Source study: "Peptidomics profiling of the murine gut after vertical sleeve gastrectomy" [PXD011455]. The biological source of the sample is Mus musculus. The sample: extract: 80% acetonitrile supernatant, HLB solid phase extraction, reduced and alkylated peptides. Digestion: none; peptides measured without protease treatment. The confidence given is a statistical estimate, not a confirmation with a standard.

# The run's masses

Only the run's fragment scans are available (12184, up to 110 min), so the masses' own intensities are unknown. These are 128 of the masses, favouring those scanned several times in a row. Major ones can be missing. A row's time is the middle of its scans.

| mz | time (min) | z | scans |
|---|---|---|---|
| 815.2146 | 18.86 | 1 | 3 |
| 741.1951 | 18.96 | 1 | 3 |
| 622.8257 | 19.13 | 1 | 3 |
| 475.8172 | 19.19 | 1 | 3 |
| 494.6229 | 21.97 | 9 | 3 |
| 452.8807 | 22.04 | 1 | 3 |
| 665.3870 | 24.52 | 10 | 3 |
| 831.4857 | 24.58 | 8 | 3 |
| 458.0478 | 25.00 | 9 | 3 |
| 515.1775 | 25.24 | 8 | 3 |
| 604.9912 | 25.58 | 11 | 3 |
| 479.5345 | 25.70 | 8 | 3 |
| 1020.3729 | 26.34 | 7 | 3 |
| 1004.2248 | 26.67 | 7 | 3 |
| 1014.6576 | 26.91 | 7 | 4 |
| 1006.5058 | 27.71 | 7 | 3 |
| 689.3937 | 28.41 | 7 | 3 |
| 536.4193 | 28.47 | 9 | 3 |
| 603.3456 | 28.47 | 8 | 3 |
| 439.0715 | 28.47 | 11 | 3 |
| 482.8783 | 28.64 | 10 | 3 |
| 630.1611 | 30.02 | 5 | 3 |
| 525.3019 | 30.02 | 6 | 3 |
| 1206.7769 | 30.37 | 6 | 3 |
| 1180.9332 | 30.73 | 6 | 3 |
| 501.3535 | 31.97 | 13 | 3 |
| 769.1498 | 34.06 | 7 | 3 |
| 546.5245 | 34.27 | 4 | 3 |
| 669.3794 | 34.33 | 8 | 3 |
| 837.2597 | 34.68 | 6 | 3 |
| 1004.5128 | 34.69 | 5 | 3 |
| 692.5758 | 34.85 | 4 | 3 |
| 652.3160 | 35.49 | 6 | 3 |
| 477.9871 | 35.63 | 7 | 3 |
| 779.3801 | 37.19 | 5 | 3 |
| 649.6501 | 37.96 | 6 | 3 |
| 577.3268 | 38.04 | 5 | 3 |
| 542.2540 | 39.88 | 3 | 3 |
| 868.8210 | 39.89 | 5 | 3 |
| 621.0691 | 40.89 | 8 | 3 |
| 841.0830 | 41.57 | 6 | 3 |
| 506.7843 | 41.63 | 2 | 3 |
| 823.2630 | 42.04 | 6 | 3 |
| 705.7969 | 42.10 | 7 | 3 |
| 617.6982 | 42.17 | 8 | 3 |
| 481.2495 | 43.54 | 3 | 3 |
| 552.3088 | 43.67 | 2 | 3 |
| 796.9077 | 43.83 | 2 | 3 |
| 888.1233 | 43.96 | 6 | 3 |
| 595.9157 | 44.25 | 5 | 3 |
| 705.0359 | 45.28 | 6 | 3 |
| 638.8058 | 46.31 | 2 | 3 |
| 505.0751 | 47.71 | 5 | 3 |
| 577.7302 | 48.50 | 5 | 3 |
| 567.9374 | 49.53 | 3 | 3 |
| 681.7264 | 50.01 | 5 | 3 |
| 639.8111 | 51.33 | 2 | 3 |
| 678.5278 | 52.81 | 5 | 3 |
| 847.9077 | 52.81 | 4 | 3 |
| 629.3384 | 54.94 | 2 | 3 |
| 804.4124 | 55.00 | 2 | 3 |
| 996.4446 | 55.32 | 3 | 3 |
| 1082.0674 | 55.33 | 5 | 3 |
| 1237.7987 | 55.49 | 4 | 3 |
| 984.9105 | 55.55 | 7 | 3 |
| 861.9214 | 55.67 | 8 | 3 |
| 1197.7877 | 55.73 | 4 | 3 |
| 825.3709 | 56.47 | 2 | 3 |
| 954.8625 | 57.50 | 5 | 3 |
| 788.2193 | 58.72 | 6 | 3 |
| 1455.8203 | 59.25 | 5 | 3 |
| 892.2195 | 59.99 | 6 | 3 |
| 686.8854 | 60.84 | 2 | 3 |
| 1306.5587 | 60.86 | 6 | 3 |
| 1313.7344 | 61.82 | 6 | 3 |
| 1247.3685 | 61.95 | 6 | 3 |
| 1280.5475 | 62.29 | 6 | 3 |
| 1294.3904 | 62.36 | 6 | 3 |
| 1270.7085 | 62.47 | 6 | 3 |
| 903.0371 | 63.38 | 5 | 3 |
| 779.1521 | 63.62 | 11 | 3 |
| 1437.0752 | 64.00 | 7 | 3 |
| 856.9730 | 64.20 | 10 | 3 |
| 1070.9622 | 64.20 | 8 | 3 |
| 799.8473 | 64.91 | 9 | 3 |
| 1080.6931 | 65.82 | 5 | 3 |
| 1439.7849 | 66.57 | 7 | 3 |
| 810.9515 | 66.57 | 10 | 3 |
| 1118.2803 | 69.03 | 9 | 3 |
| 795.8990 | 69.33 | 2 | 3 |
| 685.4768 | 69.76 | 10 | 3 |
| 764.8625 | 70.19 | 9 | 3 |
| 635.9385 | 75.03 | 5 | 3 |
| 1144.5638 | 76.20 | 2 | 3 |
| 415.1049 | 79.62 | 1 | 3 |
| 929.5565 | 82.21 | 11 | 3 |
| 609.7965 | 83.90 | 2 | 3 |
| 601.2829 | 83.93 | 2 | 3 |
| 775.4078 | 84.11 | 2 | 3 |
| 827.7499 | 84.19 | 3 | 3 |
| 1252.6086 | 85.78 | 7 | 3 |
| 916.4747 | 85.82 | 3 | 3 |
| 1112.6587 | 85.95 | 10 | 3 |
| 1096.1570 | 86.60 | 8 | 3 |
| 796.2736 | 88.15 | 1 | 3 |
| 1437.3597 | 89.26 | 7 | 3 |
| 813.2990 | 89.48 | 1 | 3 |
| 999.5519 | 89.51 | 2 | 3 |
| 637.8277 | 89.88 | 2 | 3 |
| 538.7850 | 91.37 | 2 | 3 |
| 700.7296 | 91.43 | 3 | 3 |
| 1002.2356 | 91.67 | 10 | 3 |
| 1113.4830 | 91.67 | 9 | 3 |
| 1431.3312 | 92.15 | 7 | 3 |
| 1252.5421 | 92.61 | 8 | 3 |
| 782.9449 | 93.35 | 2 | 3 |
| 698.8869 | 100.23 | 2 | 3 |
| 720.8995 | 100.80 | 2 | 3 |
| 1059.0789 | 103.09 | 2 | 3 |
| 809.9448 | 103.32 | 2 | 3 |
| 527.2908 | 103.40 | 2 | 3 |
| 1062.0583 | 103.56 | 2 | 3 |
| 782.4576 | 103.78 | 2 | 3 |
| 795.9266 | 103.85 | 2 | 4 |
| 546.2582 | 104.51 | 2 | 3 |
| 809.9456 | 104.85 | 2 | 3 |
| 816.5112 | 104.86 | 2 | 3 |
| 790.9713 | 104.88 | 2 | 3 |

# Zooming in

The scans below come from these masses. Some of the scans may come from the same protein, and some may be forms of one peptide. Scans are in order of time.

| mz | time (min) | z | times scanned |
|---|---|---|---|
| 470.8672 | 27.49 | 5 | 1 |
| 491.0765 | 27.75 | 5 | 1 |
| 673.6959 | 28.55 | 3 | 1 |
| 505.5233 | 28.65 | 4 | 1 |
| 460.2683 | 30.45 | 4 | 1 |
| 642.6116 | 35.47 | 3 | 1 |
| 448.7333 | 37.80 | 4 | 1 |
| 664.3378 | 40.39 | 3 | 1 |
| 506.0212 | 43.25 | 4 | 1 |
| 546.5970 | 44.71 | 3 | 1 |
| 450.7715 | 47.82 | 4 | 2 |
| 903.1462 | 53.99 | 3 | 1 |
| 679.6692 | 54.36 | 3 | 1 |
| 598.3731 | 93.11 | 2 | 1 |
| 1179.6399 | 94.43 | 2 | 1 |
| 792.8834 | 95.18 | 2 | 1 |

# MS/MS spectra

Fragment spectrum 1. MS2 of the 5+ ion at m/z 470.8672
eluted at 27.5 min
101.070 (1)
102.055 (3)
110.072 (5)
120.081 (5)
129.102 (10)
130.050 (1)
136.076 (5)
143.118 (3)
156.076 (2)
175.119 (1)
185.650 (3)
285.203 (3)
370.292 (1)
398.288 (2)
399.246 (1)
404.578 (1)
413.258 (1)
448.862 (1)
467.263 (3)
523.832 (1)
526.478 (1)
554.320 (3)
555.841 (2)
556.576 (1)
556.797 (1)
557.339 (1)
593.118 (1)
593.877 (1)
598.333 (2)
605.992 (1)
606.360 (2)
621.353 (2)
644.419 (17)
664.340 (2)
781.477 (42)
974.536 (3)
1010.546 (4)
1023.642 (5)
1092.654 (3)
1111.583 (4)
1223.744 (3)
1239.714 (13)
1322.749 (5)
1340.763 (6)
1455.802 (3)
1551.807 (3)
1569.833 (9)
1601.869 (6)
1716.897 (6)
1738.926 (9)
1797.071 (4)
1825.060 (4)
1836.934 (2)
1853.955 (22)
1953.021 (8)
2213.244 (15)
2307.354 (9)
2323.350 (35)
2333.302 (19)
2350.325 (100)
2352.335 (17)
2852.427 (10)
Interpreted peaks:
- 156.08: y(1) +H
- 781.48: y(6)
- 1010.55: y(8) +ND
- 664.34: y(11)(2+) +SET
- 1738.93: y(15)
- 1853.96: y(16) +D
- 1953.02: y(17) +V
- 285.20: b(2) +RK
- 398.29: b(3) +I
- 413.26: b(7)(2+)
- 1023.64: b(9) +VV
- 555.84: b(10)(2+) +S
- 1239.71: b(11) +E
- 1340.76: b(12) +T
- 1569.83: b(14) +ND
- 1836.93: y(16)-NH3
- 1092.65: b(10)-H2O
- 1322.75: b(12)-H2O
- 1551.81: b(14)-H2O
- 370.29: a(3)
- 467.26: parent-H2O(5+)
- 102.06: E immonium
- 110.07: H immonium
Peptide matches:
- RKIVDGRVVSETNDTRVLRH [99%]
Source protein: Keratin, type I cytoskeletal 18 (Krt18, P05784) (or a close relative)

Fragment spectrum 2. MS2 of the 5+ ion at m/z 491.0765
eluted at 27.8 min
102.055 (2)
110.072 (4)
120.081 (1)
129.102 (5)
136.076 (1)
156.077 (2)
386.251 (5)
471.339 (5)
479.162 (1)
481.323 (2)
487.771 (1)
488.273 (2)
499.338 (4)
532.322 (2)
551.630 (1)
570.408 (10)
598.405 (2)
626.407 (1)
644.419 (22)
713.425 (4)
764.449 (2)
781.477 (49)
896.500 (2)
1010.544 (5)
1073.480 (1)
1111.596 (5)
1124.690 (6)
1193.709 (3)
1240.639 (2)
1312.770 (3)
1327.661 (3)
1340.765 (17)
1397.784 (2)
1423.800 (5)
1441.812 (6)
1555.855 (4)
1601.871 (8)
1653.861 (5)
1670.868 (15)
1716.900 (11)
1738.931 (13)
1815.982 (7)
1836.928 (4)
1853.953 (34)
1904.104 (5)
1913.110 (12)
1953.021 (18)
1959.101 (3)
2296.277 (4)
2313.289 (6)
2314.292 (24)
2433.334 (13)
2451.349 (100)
Compared with scan 1, the neutral mass is about 101.05 Da heavier. Recurring here: that scan's y(1), y(6), y(8), y(15), y(16) and y(17). Shifted by that mass: that scan's b(2) to 386.25 (b(3) here), b(3) to 499.34 (b(4) here), b(9) to 1124.69 (b(10) here), b(11) to 1340.77 (b(12) here), b(12) to 1441.81 (b(13) here).
Interpreted peaks:
- 156.08: y(1) +H
- 781.48: y(6)
- 896.50: y(7) +D
- 1010.54: y(8) +N
- 1111.60: y(9) +T
- 1240.64: y(10) +E
- 1327.66: y(11) +S
- 1738.93: y(15)
- 1853.95: y(16) +D
- 1953.02: y(17) +V
- 386.25: b(3) +TRK
- 499.34: b(4) +I
- 598.41: b(5) +V
- 713.43: b(6) +D
- 1124.69: b(10)
- 1340.77: b(12) +SE
- 1441.81: b(13) +T
- 1555.86: b(14) +N
- 1670.87: b(15) +D
- 2296.28: b(20)
- 764.45: y(6)-NH3
- 1836.93: y(16)-NH3
- 481.32: b(4)-H2O
- 1193.71: b(11)-H2O
- 1423.80: b(13)-H2O
- 1653.86: b(15)-NH3
- 471.34: a(4)
- 570.41: a(5)
- 1312.77: a(12)
- 2451.35: parent
- 102.06: E immonium
- 110.07: H immonium
Peptide matches:
- TRKIVDGRVVSETNDTRVLRH [99%]
Source protein: Keratin, type I cytoskeletal 18 (Krt18, P05784) (or a close relative)

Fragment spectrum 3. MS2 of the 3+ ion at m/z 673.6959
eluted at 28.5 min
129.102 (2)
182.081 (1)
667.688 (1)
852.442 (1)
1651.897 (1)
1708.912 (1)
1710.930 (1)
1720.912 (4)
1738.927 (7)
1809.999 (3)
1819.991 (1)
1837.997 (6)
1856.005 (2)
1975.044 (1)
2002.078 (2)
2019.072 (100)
Interpreted peaks:
- 182.08: y(1) +Y
- 1651.90: b(16)
- 1738.93: b(17) +S
- 1838.00: b(18) +V
- 1720.91: b(17)-H2O
- 1819.99: b(18)-H2O
- 1710.93: a(17)
- 1810.00: a(18)
- 667.69: parent-H2O(3+)
- 2019.07: parent
Peptide matches:
- SVRTPSQRVRPASSAASVY [60%]
Source protein: Keratin, type I cytoskeletal 18 (Krt18, P05784) (or a close relative), if the peptide is right

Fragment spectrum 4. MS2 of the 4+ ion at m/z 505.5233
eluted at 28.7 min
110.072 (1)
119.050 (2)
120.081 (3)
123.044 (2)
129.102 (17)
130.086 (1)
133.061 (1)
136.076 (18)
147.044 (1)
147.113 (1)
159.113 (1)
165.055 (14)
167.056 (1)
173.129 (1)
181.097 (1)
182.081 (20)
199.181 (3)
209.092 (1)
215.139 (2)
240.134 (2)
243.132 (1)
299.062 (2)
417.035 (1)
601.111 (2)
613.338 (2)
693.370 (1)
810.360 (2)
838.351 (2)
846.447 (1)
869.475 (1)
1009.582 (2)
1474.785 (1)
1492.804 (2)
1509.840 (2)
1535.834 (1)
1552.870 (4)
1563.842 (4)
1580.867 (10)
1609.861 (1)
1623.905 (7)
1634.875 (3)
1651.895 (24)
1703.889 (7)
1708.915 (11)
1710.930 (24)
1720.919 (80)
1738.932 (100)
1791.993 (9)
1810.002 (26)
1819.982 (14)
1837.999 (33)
Interpreted peaks:
- 182.08: y(1) +Y
- 1580.87: b(15)
- 1651.90: b(16) +A
- 1738.93: b(17) +S
- 1838.00: b(18) +V
- 613.34: b(18)(3+)
- 1492.80: b(14)-NH3
- 1563.84: b(15)-NH3
- 1634.88: b(16)-NH3
- 1720.92: b(17)-H2O
- 1819.98: b(18)-H2O
- 159.11: a(2)
- 1552.87: a(15)
- 1623.91: a(16)
- 1710.93: a(17)
- 1810.00: a(18)
- 136.08: Y immonium
Peptide matches:
- SVRTPSQRVRPASSAASVY [90%]
Source protein: Keratin, type I cytoskeletal 18 (Krt18, P05784) (or a close relative)

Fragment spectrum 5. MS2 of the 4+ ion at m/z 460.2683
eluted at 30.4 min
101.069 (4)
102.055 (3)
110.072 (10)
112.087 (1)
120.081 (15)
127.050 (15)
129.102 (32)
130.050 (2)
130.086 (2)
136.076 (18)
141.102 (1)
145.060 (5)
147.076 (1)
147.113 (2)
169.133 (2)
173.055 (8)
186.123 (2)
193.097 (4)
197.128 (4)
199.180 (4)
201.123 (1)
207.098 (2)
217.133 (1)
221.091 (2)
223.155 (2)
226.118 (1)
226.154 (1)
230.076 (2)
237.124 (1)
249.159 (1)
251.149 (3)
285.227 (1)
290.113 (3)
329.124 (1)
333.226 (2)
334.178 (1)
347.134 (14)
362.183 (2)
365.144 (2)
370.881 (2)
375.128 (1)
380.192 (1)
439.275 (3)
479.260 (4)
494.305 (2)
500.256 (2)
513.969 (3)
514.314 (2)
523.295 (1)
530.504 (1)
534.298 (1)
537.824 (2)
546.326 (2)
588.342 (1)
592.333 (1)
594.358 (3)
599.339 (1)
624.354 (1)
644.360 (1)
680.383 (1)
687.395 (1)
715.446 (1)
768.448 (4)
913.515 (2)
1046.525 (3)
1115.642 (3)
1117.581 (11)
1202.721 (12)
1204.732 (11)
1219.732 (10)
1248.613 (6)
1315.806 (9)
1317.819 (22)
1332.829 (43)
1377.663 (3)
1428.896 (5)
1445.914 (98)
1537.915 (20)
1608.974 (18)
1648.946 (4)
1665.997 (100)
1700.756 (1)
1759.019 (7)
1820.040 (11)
Interpreted peaks:
- 147.11: y(1) +K
- 1332.83: y(11)
- 1445.91: y(12) +I
- 1608.97: y(13) +Y
- 1666.00: y(14) +G
- 173.06: b(2) +GD
- 230.08: b(3) +G
- 129.10: y(1)-H2O
- 130.09: y(1)-NH3
- 1202.72: y(10)-NH3
- 1315.81: y(11)-NH3
- 1428.90: y(12)-NH3
- 375.13: b(4)-H2O
- 145.06: a(2)
- 193.10: GY-CO internal
- 201.12: LS internal
- 221.09: GY internal
- 223.16: IH-CO internal
- 251.15: IH internal
- 334.18: GYI internal
- 110.07: H immonium
- 112.09: R-NH3 immonium
- 136.08: Y immonium
Peptide matches:
- GDGYILSIHRIPRGRK [90%]
Source protein: Lysosomal acid lipase/cholesteryl ester hydrolase (Lipa, Q9Z0M5)

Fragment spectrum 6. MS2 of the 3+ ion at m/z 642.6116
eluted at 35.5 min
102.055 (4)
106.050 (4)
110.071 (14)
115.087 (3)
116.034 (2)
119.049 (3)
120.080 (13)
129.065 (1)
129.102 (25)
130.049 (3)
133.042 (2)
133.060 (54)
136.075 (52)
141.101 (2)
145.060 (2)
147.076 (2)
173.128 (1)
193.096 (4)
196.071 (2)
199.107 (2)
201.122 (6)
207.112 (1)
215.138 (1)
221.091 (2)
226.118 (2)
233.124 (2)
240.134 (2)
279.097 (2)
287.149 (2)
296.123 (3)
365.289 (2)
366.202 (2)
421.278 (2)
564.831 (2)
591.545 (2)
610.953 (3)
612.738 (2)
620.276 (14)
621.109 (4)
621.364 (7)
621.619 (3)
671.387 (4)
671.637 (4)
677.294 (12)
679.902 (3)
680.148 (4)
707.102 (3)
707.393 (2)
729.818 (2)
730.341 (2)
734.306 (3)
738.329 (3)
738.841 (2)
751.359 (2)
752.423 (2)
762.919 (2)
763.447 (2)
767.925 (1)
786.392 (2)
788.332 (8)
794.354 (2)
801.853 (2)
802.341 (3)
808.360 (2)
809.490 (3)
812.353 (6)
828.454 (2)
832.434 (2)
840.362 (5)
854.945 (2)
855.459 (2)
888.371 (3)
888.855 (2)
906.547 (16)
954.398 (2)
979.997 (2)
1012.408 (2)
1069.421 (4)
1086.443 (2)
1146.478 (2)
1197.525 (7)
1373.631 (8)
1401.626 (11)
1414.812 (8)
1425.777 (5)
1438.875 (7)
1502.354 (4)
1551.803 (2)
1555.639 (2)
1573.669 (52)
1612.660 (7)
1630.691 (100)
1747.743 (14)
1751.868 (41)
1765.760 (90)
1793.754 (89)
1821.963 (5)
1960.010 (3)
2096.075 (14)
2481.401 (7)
Interpreted peaks:
- 133.06: y(1) +N
- 296.12: y(2) +Y
- 1086.44: y(11)
- 620.28: b(6)
- 677.29: b(7) +G
- 840.36: b(8) +Y
- 1197.53: b(12)
- 1401.63: b(14) +GF
- 729.82: b(15)(2+) +G
- 1573.67: b(16) +D
- 1630.69: b(17) +G
- 1793.75: b(18) +Y
- 116.03: y(1)-NH3
- 279.10: y(2)-NH3
- 1012.41: y(10)-NH3
- 1069.42: y(11)-NH3
- 287.15: b(2)-NH3
- 888.37: b(18)-H2O(2+)
- 1373.63: a(14)
- 1765.76: a(18)
- 145.06: GS internal
- 193.10: GY-CO internal
- 221.09: GY internal
- 120.08: F immonium
- 136.08: Y immonium
Peptide matches:
- FRGGSDGYGSGRGFGDGYN [99%]
Source protein: Heterogeneous nuclear ribonucleoproteins A2/B1 (Hnrnpa2b1, O88569)

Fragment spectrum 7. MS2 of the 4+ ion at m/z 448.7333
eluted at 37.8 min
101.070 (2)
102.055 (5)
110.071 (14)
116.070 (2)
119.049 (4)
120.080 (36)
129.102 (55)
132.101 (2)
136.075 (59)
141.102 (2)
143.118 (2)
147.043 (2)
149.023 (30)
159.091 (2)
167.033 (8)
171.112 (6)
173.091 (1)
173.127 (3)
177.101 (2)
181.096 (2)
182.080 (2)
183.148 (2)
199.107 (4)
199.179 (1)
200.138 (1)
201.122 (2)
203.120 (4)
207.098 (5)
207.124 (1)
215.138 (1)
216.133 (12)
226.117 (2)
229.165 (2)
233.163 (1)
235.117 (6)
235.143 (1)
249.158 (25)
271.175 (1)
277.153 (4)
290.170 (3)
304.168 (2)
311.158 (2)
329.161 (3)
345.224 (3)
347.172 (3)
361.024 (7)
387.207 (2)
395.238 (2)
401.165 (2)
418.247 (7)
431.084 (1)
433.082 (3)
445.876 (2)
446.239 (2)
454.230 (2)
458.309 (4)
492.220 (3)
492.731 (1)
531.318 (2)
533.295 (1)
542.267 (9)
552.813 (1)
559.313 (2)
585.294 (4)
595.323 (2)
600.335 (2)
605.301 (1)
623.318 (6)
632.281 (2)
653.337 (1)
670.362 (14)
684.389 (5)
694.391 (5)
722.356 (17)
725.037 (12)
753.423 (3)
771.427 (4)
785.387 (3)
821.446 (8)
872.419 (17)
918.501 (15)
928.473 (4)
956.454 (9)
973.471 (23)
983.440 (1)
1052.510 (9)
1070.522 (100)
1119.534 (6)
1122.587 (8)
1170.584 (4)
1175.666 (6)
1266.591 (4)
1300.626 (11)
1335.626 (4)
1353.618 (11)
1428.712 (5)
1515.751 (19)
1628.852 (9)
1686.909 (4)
Interpreted peaks:
- 182.08: y(1) +Y
- 542.27: y(4) +GRF
- 670.36: y(5) +K
- 785.39: y(6) +D
- 872.42: y(7) +S
- 973.47: y(8) +T
- 1070.52: y(9) +P
- 585.29: y(10)(2+) +V
- 1300.63: y(11) +M
- 1428.71: y(12) +K
- 1515.75: y(13) +S
- 1628.85: y(14) +I
- 277.15: b(2) +YI
- 623.32: b(5) +SKM
- 653.34: y(5)-NH3
- 1052.51: y(9)-H2O
- 605.30: b(5)-H2O
- 249.16: a(2)
- 595.32: a(5)
- 171.11: PT-CO internal
- 173.13: IS-CO internal
- 181.10: PT-H2O internal
- 199.11: PT internal
- 201.12: IS internal
- 216.13: SK internal
- 329.16: SKM-H2O internal
- 347.17: SKM internal
- 401.17: PTSD internal
- 446.24: SKMV internal
- 120.08: F immonium
- 136.08: Y immonium
Peptide matches:
- YISKMVPTSDKGRFY [99%]
Source protein: Elongation factor 2 (Eef2, P58252)

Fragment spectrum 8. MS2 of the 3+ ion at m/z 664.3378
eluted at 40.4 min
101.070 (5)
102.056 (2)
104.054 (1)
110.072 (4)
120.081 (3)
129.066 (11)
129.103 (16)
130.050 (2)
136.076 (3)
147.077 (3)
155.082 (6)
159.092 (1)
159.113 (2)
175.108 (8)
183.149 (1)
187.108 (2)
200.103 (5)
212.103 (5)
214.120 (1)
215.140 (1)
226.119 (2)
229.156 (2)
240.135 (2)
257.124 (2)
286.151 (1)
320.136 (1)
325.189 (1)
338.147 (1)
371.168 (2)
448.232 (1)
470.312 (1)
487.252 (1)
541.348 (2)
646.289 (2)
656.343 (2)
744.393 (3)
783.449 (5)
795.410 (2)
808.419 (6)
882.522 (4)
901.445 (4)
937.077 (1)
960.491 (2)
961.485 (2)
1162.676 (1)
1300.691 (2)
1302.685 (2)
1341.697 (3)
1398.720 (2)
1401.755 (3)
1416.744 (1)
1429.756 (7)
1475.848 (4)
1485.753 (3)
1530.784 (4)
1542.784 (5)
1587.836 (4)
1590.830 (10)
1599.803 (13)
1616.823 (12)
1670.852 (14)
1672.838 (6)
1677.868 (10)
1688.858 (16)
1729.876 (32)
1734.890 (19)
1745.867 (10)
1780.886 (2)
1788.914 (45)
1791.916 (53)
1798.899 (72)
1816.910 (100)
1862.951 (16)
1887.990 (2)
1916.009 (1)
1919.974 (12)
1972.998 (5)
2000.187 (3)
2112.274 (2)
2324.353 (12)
Interpreted peaks:
- 175.11: y(2) +VG
- 1590.83: y(16)
- 1677.87: y(17) +S
- 1734.89: y(18) +G
- 1791.92: y(19) +G
- 1862.95: y(20) +A
- 1919.97: y(21) +G
- 960.49: y(21)(2+)
- 129.07: b(2) +AG
- 200.10: b(3) +A
- 257.12: b(4) +G
- 901.45: b(11)
- 1429.76: b(16)
- 808.42: b(17)(2+) +W
- 1729.88: b(19) +GG
- 1816.91: b(20) +S
- 487.25: y(10)-H2O(2+)
- 1798.90: b(20)-H2O
- 101.07: a(2)
- 1401.76: a(16)
- 1788.91: a(20)
- 159.11: SV-CO internal
- 187.11: SV internal
- 159.09: W immonium
Peptide matches:
- AGAGGSGSRISVSRSVWGGSVG [99%]
Source protein: Keratin, type I cytoskeletal 18 (Krt18, P05784) (or a close relative)

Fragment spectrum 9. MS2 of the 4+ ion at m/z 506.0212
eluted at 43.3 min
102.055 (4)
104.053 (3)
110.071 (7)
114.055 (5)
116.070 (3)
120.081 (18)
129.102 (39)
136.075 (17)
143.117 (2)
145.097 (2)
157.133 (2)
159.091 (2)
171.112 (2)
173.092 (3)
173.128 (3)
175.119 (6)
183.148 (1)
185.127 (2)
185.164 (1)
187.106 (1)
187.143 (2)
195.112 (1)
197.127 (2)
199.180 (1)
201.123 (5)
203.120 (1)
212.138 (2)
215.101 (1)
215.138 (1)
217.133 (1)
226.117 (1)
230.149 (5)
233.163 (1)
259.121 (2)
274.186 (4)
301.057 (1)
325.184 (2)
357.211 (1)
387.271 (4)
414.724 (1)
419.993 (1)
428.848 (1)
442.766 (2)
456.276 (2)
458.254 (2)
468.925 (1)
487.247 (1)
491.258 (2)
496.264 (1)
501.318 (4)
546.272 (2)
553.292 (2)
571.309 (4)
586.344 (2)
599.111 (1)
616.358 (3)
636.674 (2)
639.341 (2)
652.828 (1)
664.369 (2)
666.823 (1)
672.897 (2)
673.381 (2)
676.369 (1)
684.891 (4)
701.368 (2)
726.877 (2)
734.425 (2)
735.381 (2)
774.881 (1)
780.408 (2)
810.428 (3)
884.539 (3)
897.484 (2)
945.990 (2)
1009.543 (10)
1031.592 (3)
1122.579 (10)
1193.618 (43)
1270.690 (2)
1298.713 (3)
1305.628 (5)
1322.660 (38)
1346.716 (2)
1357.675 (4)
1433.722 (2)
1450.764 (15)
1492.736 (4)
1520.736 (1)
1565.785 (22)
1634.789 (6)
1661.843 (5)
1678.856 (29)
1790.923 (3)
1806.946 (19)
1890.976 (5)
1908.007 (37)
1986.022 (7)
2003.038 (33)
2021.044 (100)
Interpreted peaks:
- 175.12: y(1) +R
- 274.19: y(2) +V
- 387.27: y(3) +L
- 501.32: y(4) +N
- 664.37: y(5) +Y
- 1122.58: y(9)
- 1193.62: y(10) +A
- 1322.66: y(11) +E
- 1450.76: y(12) +K
- 1565.79: y(13) +D
- 1678.86: y(14) +I
- 1806.95: y(15) +K
- 1908.01: y(16) +T
- 636.67: y(16)(3+)
- 114.06: b(1) +(ac)-A
- 215.10: b(2) +T
- 456.28: b(4) +KI
- 571.31: b(5) +D
- 414.72: b(7)(2+) +KE
- 1357.68: b(12)
- 1520.74: b(13) +Y
- 1634.79: b(14) +N
- 1305.63: y(11)-NH3
- 652.83: y(11)-H2O(2+)
- 1433.72: y(12)-NH3
- 774.88: y(13)-NH3(2+)
- 1661.84: y(14)-NH3
- 1890.98: y(16)-NH3
- 945.99: y(16)-NH3(2+)
- 325.18: b(3)-H2O
- 553.29: b(5)-H2O
- 810.43: b(7)-H2O
- 187.11: a(2)
- 2021.04: parent
- 212.14: TK-H2O internal
- 230.15: TK internal
- 357.21: KID internal
- 102.06: E immonium
- 136.08: Y immonium
Peptide matches:
- (ac)-ATKIDKEAC(cam)RAAYNLVR [99%]
Source protein: Coactosin-like protein (Cotl1, Q9CQI6)

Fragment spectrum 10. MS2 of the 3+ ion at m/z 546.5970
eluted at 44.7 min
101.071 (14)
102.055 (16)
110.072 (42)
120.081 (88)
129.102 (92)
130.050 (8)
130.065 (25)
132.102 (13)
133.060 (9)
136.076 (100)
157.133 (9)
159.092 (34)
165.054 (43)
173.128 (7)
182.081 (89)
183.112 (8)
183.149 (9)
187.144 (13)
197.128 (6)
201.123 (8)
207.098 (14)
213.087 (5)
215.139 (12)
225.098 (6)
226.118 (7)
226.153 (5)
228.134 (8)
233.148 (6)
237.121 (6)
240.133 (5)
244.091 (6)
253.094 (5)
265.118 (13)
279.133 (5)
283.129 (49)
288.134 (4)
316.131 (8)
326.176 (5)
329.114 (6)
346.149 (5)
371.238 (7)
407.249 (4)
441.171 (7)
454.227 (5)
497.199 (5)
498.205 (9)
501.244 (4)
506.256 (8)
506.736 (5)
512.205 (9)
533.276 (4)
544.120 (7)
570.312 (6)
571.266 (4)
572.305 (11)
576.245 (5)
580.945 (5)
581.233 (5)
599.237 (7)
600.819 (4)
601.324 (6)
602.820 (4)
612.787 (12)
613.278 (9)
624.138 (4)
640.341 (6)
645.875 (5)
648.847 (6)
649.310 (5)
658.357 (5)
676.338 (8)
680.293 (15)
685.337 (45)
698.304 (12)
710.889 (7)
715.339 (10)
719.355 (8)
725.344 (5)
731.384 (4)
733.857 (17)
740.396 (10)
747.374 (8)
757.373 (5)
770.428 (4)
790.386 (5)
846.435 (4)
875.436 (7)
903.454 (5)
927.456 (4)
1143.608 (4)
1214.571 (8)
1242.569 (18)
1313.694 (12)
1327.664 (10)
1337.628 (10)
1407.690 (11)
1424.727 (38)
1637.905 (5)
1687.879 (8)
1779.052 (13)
Interpreted peaks:
- 182.08: y(1) +Y
- 283.13: y(2) +T
- 725.34: y(12)(2+)
- 441.17: b(4)
- 512.21: b(5) +A
- 599.24: b(6) +S
- 698.30: b(7) +V
- 571.27: b(10)(2+) +KEW
- 1242.57: b(11) +T
- 265.12: y(2)-H2O
- 581.23: b(6)-H2O
- 680.29: b(7)-H2O
- 612.79: b(11)-H2O(2+)
- 613.28: b(11)-NH3(2+)
- 1337.63: b(12)-H2O
- 1214.57: a(11)
- 102.06: E immonium
- 110.07: H immonium
- 136.08: Y immonium
- 159.09: W immonium
Peptide matches:
- TSHDASVKEWTITY [99%]
Source protein: WD repeat-containing protein 1 (Wdr1, O88342)

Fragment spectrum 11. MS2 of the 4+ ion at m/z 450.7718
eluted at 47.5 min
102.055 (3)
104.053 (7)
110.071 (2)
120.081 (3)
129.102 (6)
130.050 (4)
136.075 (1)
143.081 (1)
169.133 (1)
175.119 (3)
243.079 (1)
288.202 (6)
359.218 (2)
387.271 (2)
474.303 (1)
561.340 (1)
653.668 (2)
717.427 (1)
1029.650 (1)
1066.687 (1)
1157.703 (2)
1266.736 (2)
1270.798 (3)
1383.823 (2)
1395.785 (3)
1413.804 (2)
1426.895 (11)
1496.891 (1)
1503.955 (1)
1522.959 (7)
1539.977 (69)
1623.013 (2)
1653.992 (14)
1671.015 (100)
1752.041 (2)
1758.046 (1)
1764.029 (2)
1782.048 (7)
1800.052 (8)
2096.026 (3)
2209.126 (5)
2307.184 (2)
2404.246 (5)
Interpreted peaks:
- 175.12: y(1) +R
- 288.20: y(2) +L
- 387.27: y(3) +V
- 474.30: y(4) +S
- 561.34: y(5) +S
- 1029.65: y(9)
- 1157.70: y(10) +Q
- 1270.80: y(11) +L
- 1426.90: y(12) +R
- 1539.98: y(13) +L
- 1671.02: y(14) +M
- 130.05: b(1) +(ac)-S
- 1413.80: b(12)
- 1522.96: y(13)-NH3
- 1653.99: y(14)-NH3
- 243.08: b(2)-H2O
- 1395.79: b(12)-H2O
- 102.06: a(1)
- 1800.05: parent
- 104.05: M immonium
Peptide matches:
- (ac)-SMLRLQKRLASSVLR [99%]
Source protein: Large ribosomal subunit protein eL19 (Rpl19, P84099)

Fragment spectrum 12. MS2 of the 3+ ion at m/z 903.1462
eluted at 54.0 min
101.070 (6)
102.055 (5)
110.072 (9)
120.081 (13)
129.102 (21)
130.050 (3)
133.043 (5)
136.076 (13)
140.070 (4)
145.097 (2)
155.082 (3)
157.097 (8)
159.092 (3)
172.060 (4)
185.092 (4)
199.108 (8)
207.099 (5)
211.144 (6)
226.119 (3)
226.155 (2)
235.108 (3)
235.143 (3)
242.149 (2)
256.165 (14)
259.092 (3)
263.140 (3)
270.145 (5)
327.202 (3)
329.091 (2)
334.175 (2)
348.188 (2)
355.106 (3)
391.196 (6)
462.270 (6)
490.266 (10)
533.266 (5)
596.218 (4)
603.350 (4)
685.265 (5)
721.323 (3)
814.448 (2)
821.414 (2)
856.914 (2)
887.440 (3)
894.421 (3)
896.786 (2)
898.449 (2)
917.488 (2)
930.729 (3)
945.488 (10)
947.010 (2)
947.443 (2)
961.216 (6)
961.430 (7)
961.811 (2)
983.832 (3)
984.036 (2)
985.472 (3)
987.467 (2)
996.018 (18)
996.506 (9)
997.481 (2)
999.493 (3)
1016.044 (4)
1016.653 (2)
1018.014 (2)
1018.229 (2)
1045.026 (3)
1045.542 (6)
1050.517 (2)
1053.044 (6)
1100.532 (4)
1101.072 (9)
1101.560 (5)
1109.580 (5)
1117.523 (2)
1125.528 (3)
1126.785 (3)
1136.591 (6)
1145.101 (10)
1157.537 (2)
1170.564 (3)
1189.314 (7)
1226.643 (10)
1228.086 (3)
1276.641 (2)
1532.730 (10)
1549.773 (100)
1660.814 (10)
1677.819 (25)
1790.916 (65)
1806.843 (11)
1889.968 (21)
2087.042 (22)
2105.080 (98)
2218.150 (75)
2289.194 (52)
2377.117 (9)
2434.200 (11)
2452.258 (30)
Interpreted peaks:
- 1549.77: y(14)
- 1677.82: y(15) +Q
- 1790.92: y(16) +L
- 1889.97: y(17) +V
- 945.49: y(17)(2+)
- 996.02: y(18)(2+) +T
- 2105.08: y(19) +N
- 1053.04: y(19)(2+)
- 2218.15: y(20) +I
- 1109.58: y(20)(2+)
- 2289.19: y(21) +A
- 1145.10: y(21)(2+)
- 2452.26: y(22) +Y
- 1226.64: y(22)(2+)
- 157.10: b(2) +GV
- 256.17: b(3) +V
- 490.27: b(5) +YA
- 603.35: b(6) +I
- 1532.73: y(14)-NH3
- 1660.81: y(15)-NH3
- 887.44: y(16)-NH3(2+)
- 1101.07: y(20)-NH3(2+)
- 1136.59: y(21)-NH3(2+)
- 1016.04: b(19)-NH3(2+)
- 129.10: a(2)
- 462.27: a(5)
- 226.12: QP internal
- 235.11: YA internal
- 235.14: VY-CO internal
- 242.15: LQ internal
- 263.14: VY internal
- 334.18: VYA internal
- 101.07: Q immonium
- 102.06: E immonium
- 136.08: Y immonium
Peptide matches:
- GVVYAINTVLQPPANRPQERGDELA [90%]

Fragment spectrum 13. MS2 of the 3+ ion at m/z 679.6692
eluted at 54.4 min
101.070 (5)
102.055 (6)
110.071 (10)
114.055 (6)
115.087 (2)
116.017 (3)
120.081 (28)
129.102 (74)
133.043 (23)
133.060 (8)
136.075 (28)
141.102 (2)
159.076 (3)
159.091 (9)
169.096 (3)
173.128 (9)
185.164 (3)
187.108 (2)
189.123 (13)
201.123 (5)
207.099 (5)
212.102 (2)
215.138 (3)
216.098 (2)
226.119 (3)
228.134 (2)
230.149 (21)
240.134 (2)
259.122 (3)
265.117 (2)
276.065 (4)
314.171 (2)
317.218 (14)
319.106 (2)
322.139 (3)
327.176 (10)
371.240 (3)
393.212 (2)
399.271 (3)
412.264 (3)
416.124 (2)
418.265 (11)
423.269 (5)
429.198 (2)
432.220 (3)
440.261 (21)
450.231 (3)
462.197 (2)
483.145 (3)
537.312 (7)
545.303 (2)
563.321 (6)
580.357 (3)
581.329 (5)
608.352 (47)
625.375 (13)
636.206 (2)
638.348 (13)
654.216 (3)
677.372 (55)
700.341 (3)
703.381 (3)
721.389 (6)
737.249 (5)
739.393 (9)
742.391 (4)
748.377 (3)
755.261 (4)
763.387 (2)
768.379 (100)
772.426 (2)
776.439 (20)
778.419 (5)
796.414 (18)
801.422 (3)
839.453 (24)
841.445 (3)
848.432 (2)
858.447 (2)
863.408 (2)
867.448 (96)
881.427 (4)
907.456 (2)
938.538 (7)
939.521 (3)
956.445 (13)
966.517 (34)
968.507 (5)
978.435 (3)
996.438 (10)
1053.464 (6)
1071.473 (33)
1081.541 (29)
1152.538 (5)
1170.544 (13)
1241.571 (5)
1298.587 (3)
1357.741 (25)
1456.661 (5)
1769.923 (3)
Interpreted peaks:
- 189.12: y(2) +LG
- 317.22: y(3) +K
- 418.27: y(4) +T
- 581.33: y(5) +Y
- 638.35: y(6) +G
- 739.39: y(7) +T
- 796.41: y(8) +G
- 956.45: y(9) +C(cam)
- 1071.47: y(10) +D
- 1170.54: y(11) +V
- 114.06: b(1) +(ac)-A
- 327.18: b(3) +GR
- 440.26: b(4) +L
- 537.31: b(5) +P
- 608.35: b(6) +A
- 768.38: b(7) +C(cam)
- 867.45: b(8) +V
- 966.52: b(9) +V
- 1081.54: b(10) +D
- 1241.57: b(11) +C(cam)
- 1298.59: b(12) +G
- 1456.66: b(14) +TG
- 201.12: y(4)-NH3(2+)
- 563.32: y(5)-H2O
- 721.39: y(7)-H2O
- 1053.46: y(10)-H2O
- 1152.54: y(11)-H2O
- 412.26: a(4)
- 580.36: a(6)
- 839.45: a(8)
- 141.10: PA-CO internal
- 159.08: GT internal
- 169.10: PA internal
- 216.10: GTG internal
- 230.15: TK internal
- 265.12: YT internal
- 276.07: DC(cam) internal
- 314.17: VVD internal
- 319.11: C(cam)GT internal
- 322.14: TGY internal
- 393.21: YTK internal
- 450.23: GYTK internal
- 133.04: C(cam) immonium
- 136.08: Y immonium
Peptide matches:
- (ac)-AGRLPAC(cam)VVDC(cam)GTGYTKLG [99%]
Source protein: Actin-related protein 3 (Actr3, Q99JY9)

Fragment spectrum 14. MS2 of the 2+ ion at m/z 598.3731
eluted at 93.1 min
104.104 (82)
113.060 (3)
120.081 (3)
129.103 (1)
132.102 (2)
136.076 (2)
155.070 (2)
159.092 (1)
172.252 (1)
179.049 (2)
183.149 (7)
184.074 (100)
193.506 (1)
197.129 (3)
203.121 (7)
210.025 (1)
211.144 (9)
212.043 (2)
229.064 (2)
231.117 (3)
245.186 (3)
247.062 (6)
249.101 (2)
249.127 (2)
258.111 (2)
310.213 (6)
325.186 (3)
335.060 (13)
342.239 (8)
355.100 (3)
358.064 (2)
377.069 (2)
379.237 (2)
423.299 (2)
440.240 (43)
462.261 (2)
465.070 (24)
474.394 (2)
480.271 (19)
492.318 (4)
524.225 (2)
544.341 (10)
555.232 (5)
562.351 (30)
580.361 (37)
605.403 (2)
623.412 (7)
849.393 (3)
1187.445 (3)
Interpreted peaks: none made
Peptide matches: no reliable match

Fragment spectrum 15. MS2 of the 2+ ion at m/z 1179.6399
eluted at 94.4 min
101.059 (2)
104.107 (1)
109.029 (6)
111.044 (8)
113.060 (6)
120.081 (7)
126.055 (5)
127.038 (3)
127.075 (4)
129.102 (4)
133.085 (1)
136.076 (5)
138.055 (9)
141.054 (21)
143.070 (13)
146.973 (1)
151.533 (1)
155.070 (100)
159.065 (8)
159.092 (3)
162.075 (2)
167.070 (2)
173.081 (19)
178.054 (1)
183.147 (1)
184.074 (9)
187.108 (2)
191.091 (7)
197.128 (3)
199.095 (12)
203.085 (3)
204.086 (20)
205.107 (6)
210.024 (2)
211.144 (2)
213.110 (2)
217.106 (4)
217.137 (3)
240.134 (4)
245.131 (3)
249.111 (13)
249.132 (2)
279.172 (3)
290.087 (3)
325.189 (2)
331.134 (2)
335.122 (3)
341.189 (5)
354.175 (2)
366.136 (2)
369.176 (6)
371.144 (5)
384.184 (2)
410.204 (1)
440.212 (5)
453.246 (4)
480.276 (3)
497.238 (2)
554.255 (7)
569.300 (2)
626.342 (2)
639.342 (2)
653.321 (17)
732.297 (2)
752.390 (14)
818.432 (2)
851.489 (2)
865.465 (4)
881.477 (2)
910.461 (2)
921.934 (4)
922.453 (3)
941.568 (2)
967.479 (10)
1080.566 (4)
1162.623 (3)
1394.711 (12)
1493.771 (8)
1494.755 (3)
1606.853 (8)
Interpreted peaks:
- 279.17: y(2) +LF
- 410.20: y(3) +M
- 910.46: y(7)
- 967.48: y(8) +G
- 1080.57: y(9) +I
- 1394.71: y(13)
- 1493.77: y(14) +V
- 1606.85: y(15) +I
- 369.18: b(4)
- 440.21: b(5) +A
- 497.24: b(6) +G
- 554.26: b(7) +G
- 653.32: b(8) +V
- 752.39: b(9) +V
- 865.47: b(10) +I
- 240.13: PAA internal
- 354.18: PAAGG internal
- 453.25: PAAGGV internal
- 120.08: F immonium
- 159.09: W immonium
Peptide matches:
- (ac)-ASPAAGGVVIVGSGLIGRSWAMLF [99%]
Source protein: Lambda-crystallin homolog (Cryl1, Q99KP3)

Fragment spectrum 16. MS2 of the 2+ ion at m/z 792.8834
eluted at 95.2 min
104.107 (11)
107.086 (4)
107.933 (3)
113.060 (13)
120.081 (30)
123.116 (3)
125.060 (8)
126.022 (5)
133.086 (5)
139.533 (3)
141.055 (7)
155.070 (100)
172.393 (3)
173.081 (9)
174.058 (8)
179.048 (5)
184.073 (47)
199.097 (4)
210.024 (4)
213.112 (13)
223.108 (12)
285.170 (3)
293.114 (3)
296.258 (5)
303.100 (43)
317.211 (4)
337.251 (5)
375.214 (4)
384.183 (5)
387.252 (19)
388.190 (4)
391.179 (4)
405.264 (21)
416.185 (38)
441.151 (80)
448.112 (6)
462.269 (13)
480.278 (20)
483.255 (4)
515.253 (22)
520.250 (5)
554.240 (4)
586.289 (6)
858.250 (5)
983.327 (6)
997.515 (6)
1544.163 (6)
Interpreted peaks:
- 223.11: y(2) +FG
- 174.06: b(1) +(ac)-M
- 303.10: b(2) +E
- 416.19: b(3) +L
- 515.25: b(4) +V
- 586.29: b(5) +A
- 388.19: a(3)
- 120.08: F immonium
Peptide matches:
- (ac)-MELVAGSYEQVLFG [90%]
Source protein: p21-activated protein kinase-interacting protein 1 (Pak1ip1, Q9DCE5)

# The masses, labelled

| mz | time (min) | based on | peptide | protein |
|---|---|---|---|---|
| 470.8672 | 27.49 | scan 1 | RKIVDGRVVSETNDTRVLRH | Krt18 (or a close relative) |
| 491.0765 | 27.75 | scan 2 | TRKIVDGRVVSETNDTRVLRH | Krt18 (or a close relative) |
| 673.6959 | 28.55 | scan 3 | SVRTPSQRVRPASSAASVY (uncertain) | Krt18 (or a close relative), if the peptide is right |
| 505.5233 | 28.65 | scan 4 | SVRTPSQRVRPASSAASVY | Krt18 (or a close relative) |
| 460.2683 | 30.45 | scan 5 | GDGYILSIHRIPRGRK | Lipa |
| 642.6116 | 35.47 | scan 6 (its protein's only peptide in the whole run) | FRGGSDGYGSGRGFGDGYN | Hnrnpa2b1 (rests on one peptide) |
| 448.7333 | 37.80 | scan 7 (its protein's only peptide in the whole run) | YISKMVPTSDKGRFY | Eef2 (rests on one peptide) |
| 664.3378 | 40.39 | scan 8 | AGAGGSGSRISVSRSVWGGSVG | Krt18 (or a close relative) |
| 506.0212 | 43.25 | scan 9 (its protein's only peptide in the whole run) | (ac)-ATKIDKEAC(cam)RAAYNLVR | Cotl1 (rests on one peptide) |
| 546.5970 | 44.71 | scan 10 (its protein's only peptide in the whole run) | TSHDASVKEWTITY | Wdr1 (rests on one peptide) |
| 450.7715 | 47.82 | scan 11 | (ac)-SMLRLQKRLASSVLR | Rpl19 |
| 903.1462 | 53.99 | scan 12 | GVVYAINTVLQPPANRPQERGDELA | - |
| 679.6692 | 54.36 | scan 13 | (ac)-AGRLPAC(cam)VVDC(cam)GTGYTKLG | Actr3 |
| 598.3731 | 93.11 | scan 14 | unassigned | - |
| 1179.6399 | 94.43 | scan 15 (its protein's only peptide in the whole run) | (ac)-ASPAAGGVVIVGSGLIGRSWAMLF | Cryl1 (rests on one peptide) |
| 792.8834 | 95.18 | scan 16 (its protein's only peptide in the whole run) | (ac)-MELVAGSYEQVLFG | Pak1ip1 (rests on one peptide) |

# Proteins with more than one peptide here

- Scans 1, 2, 4 and 8: 4 peptides of Keratin, type I cytoskeletal 18 (Krt18, P05784). These scans cover residues 19-59 and 403-423 of its 423 residues. Scan 3 may belong here too.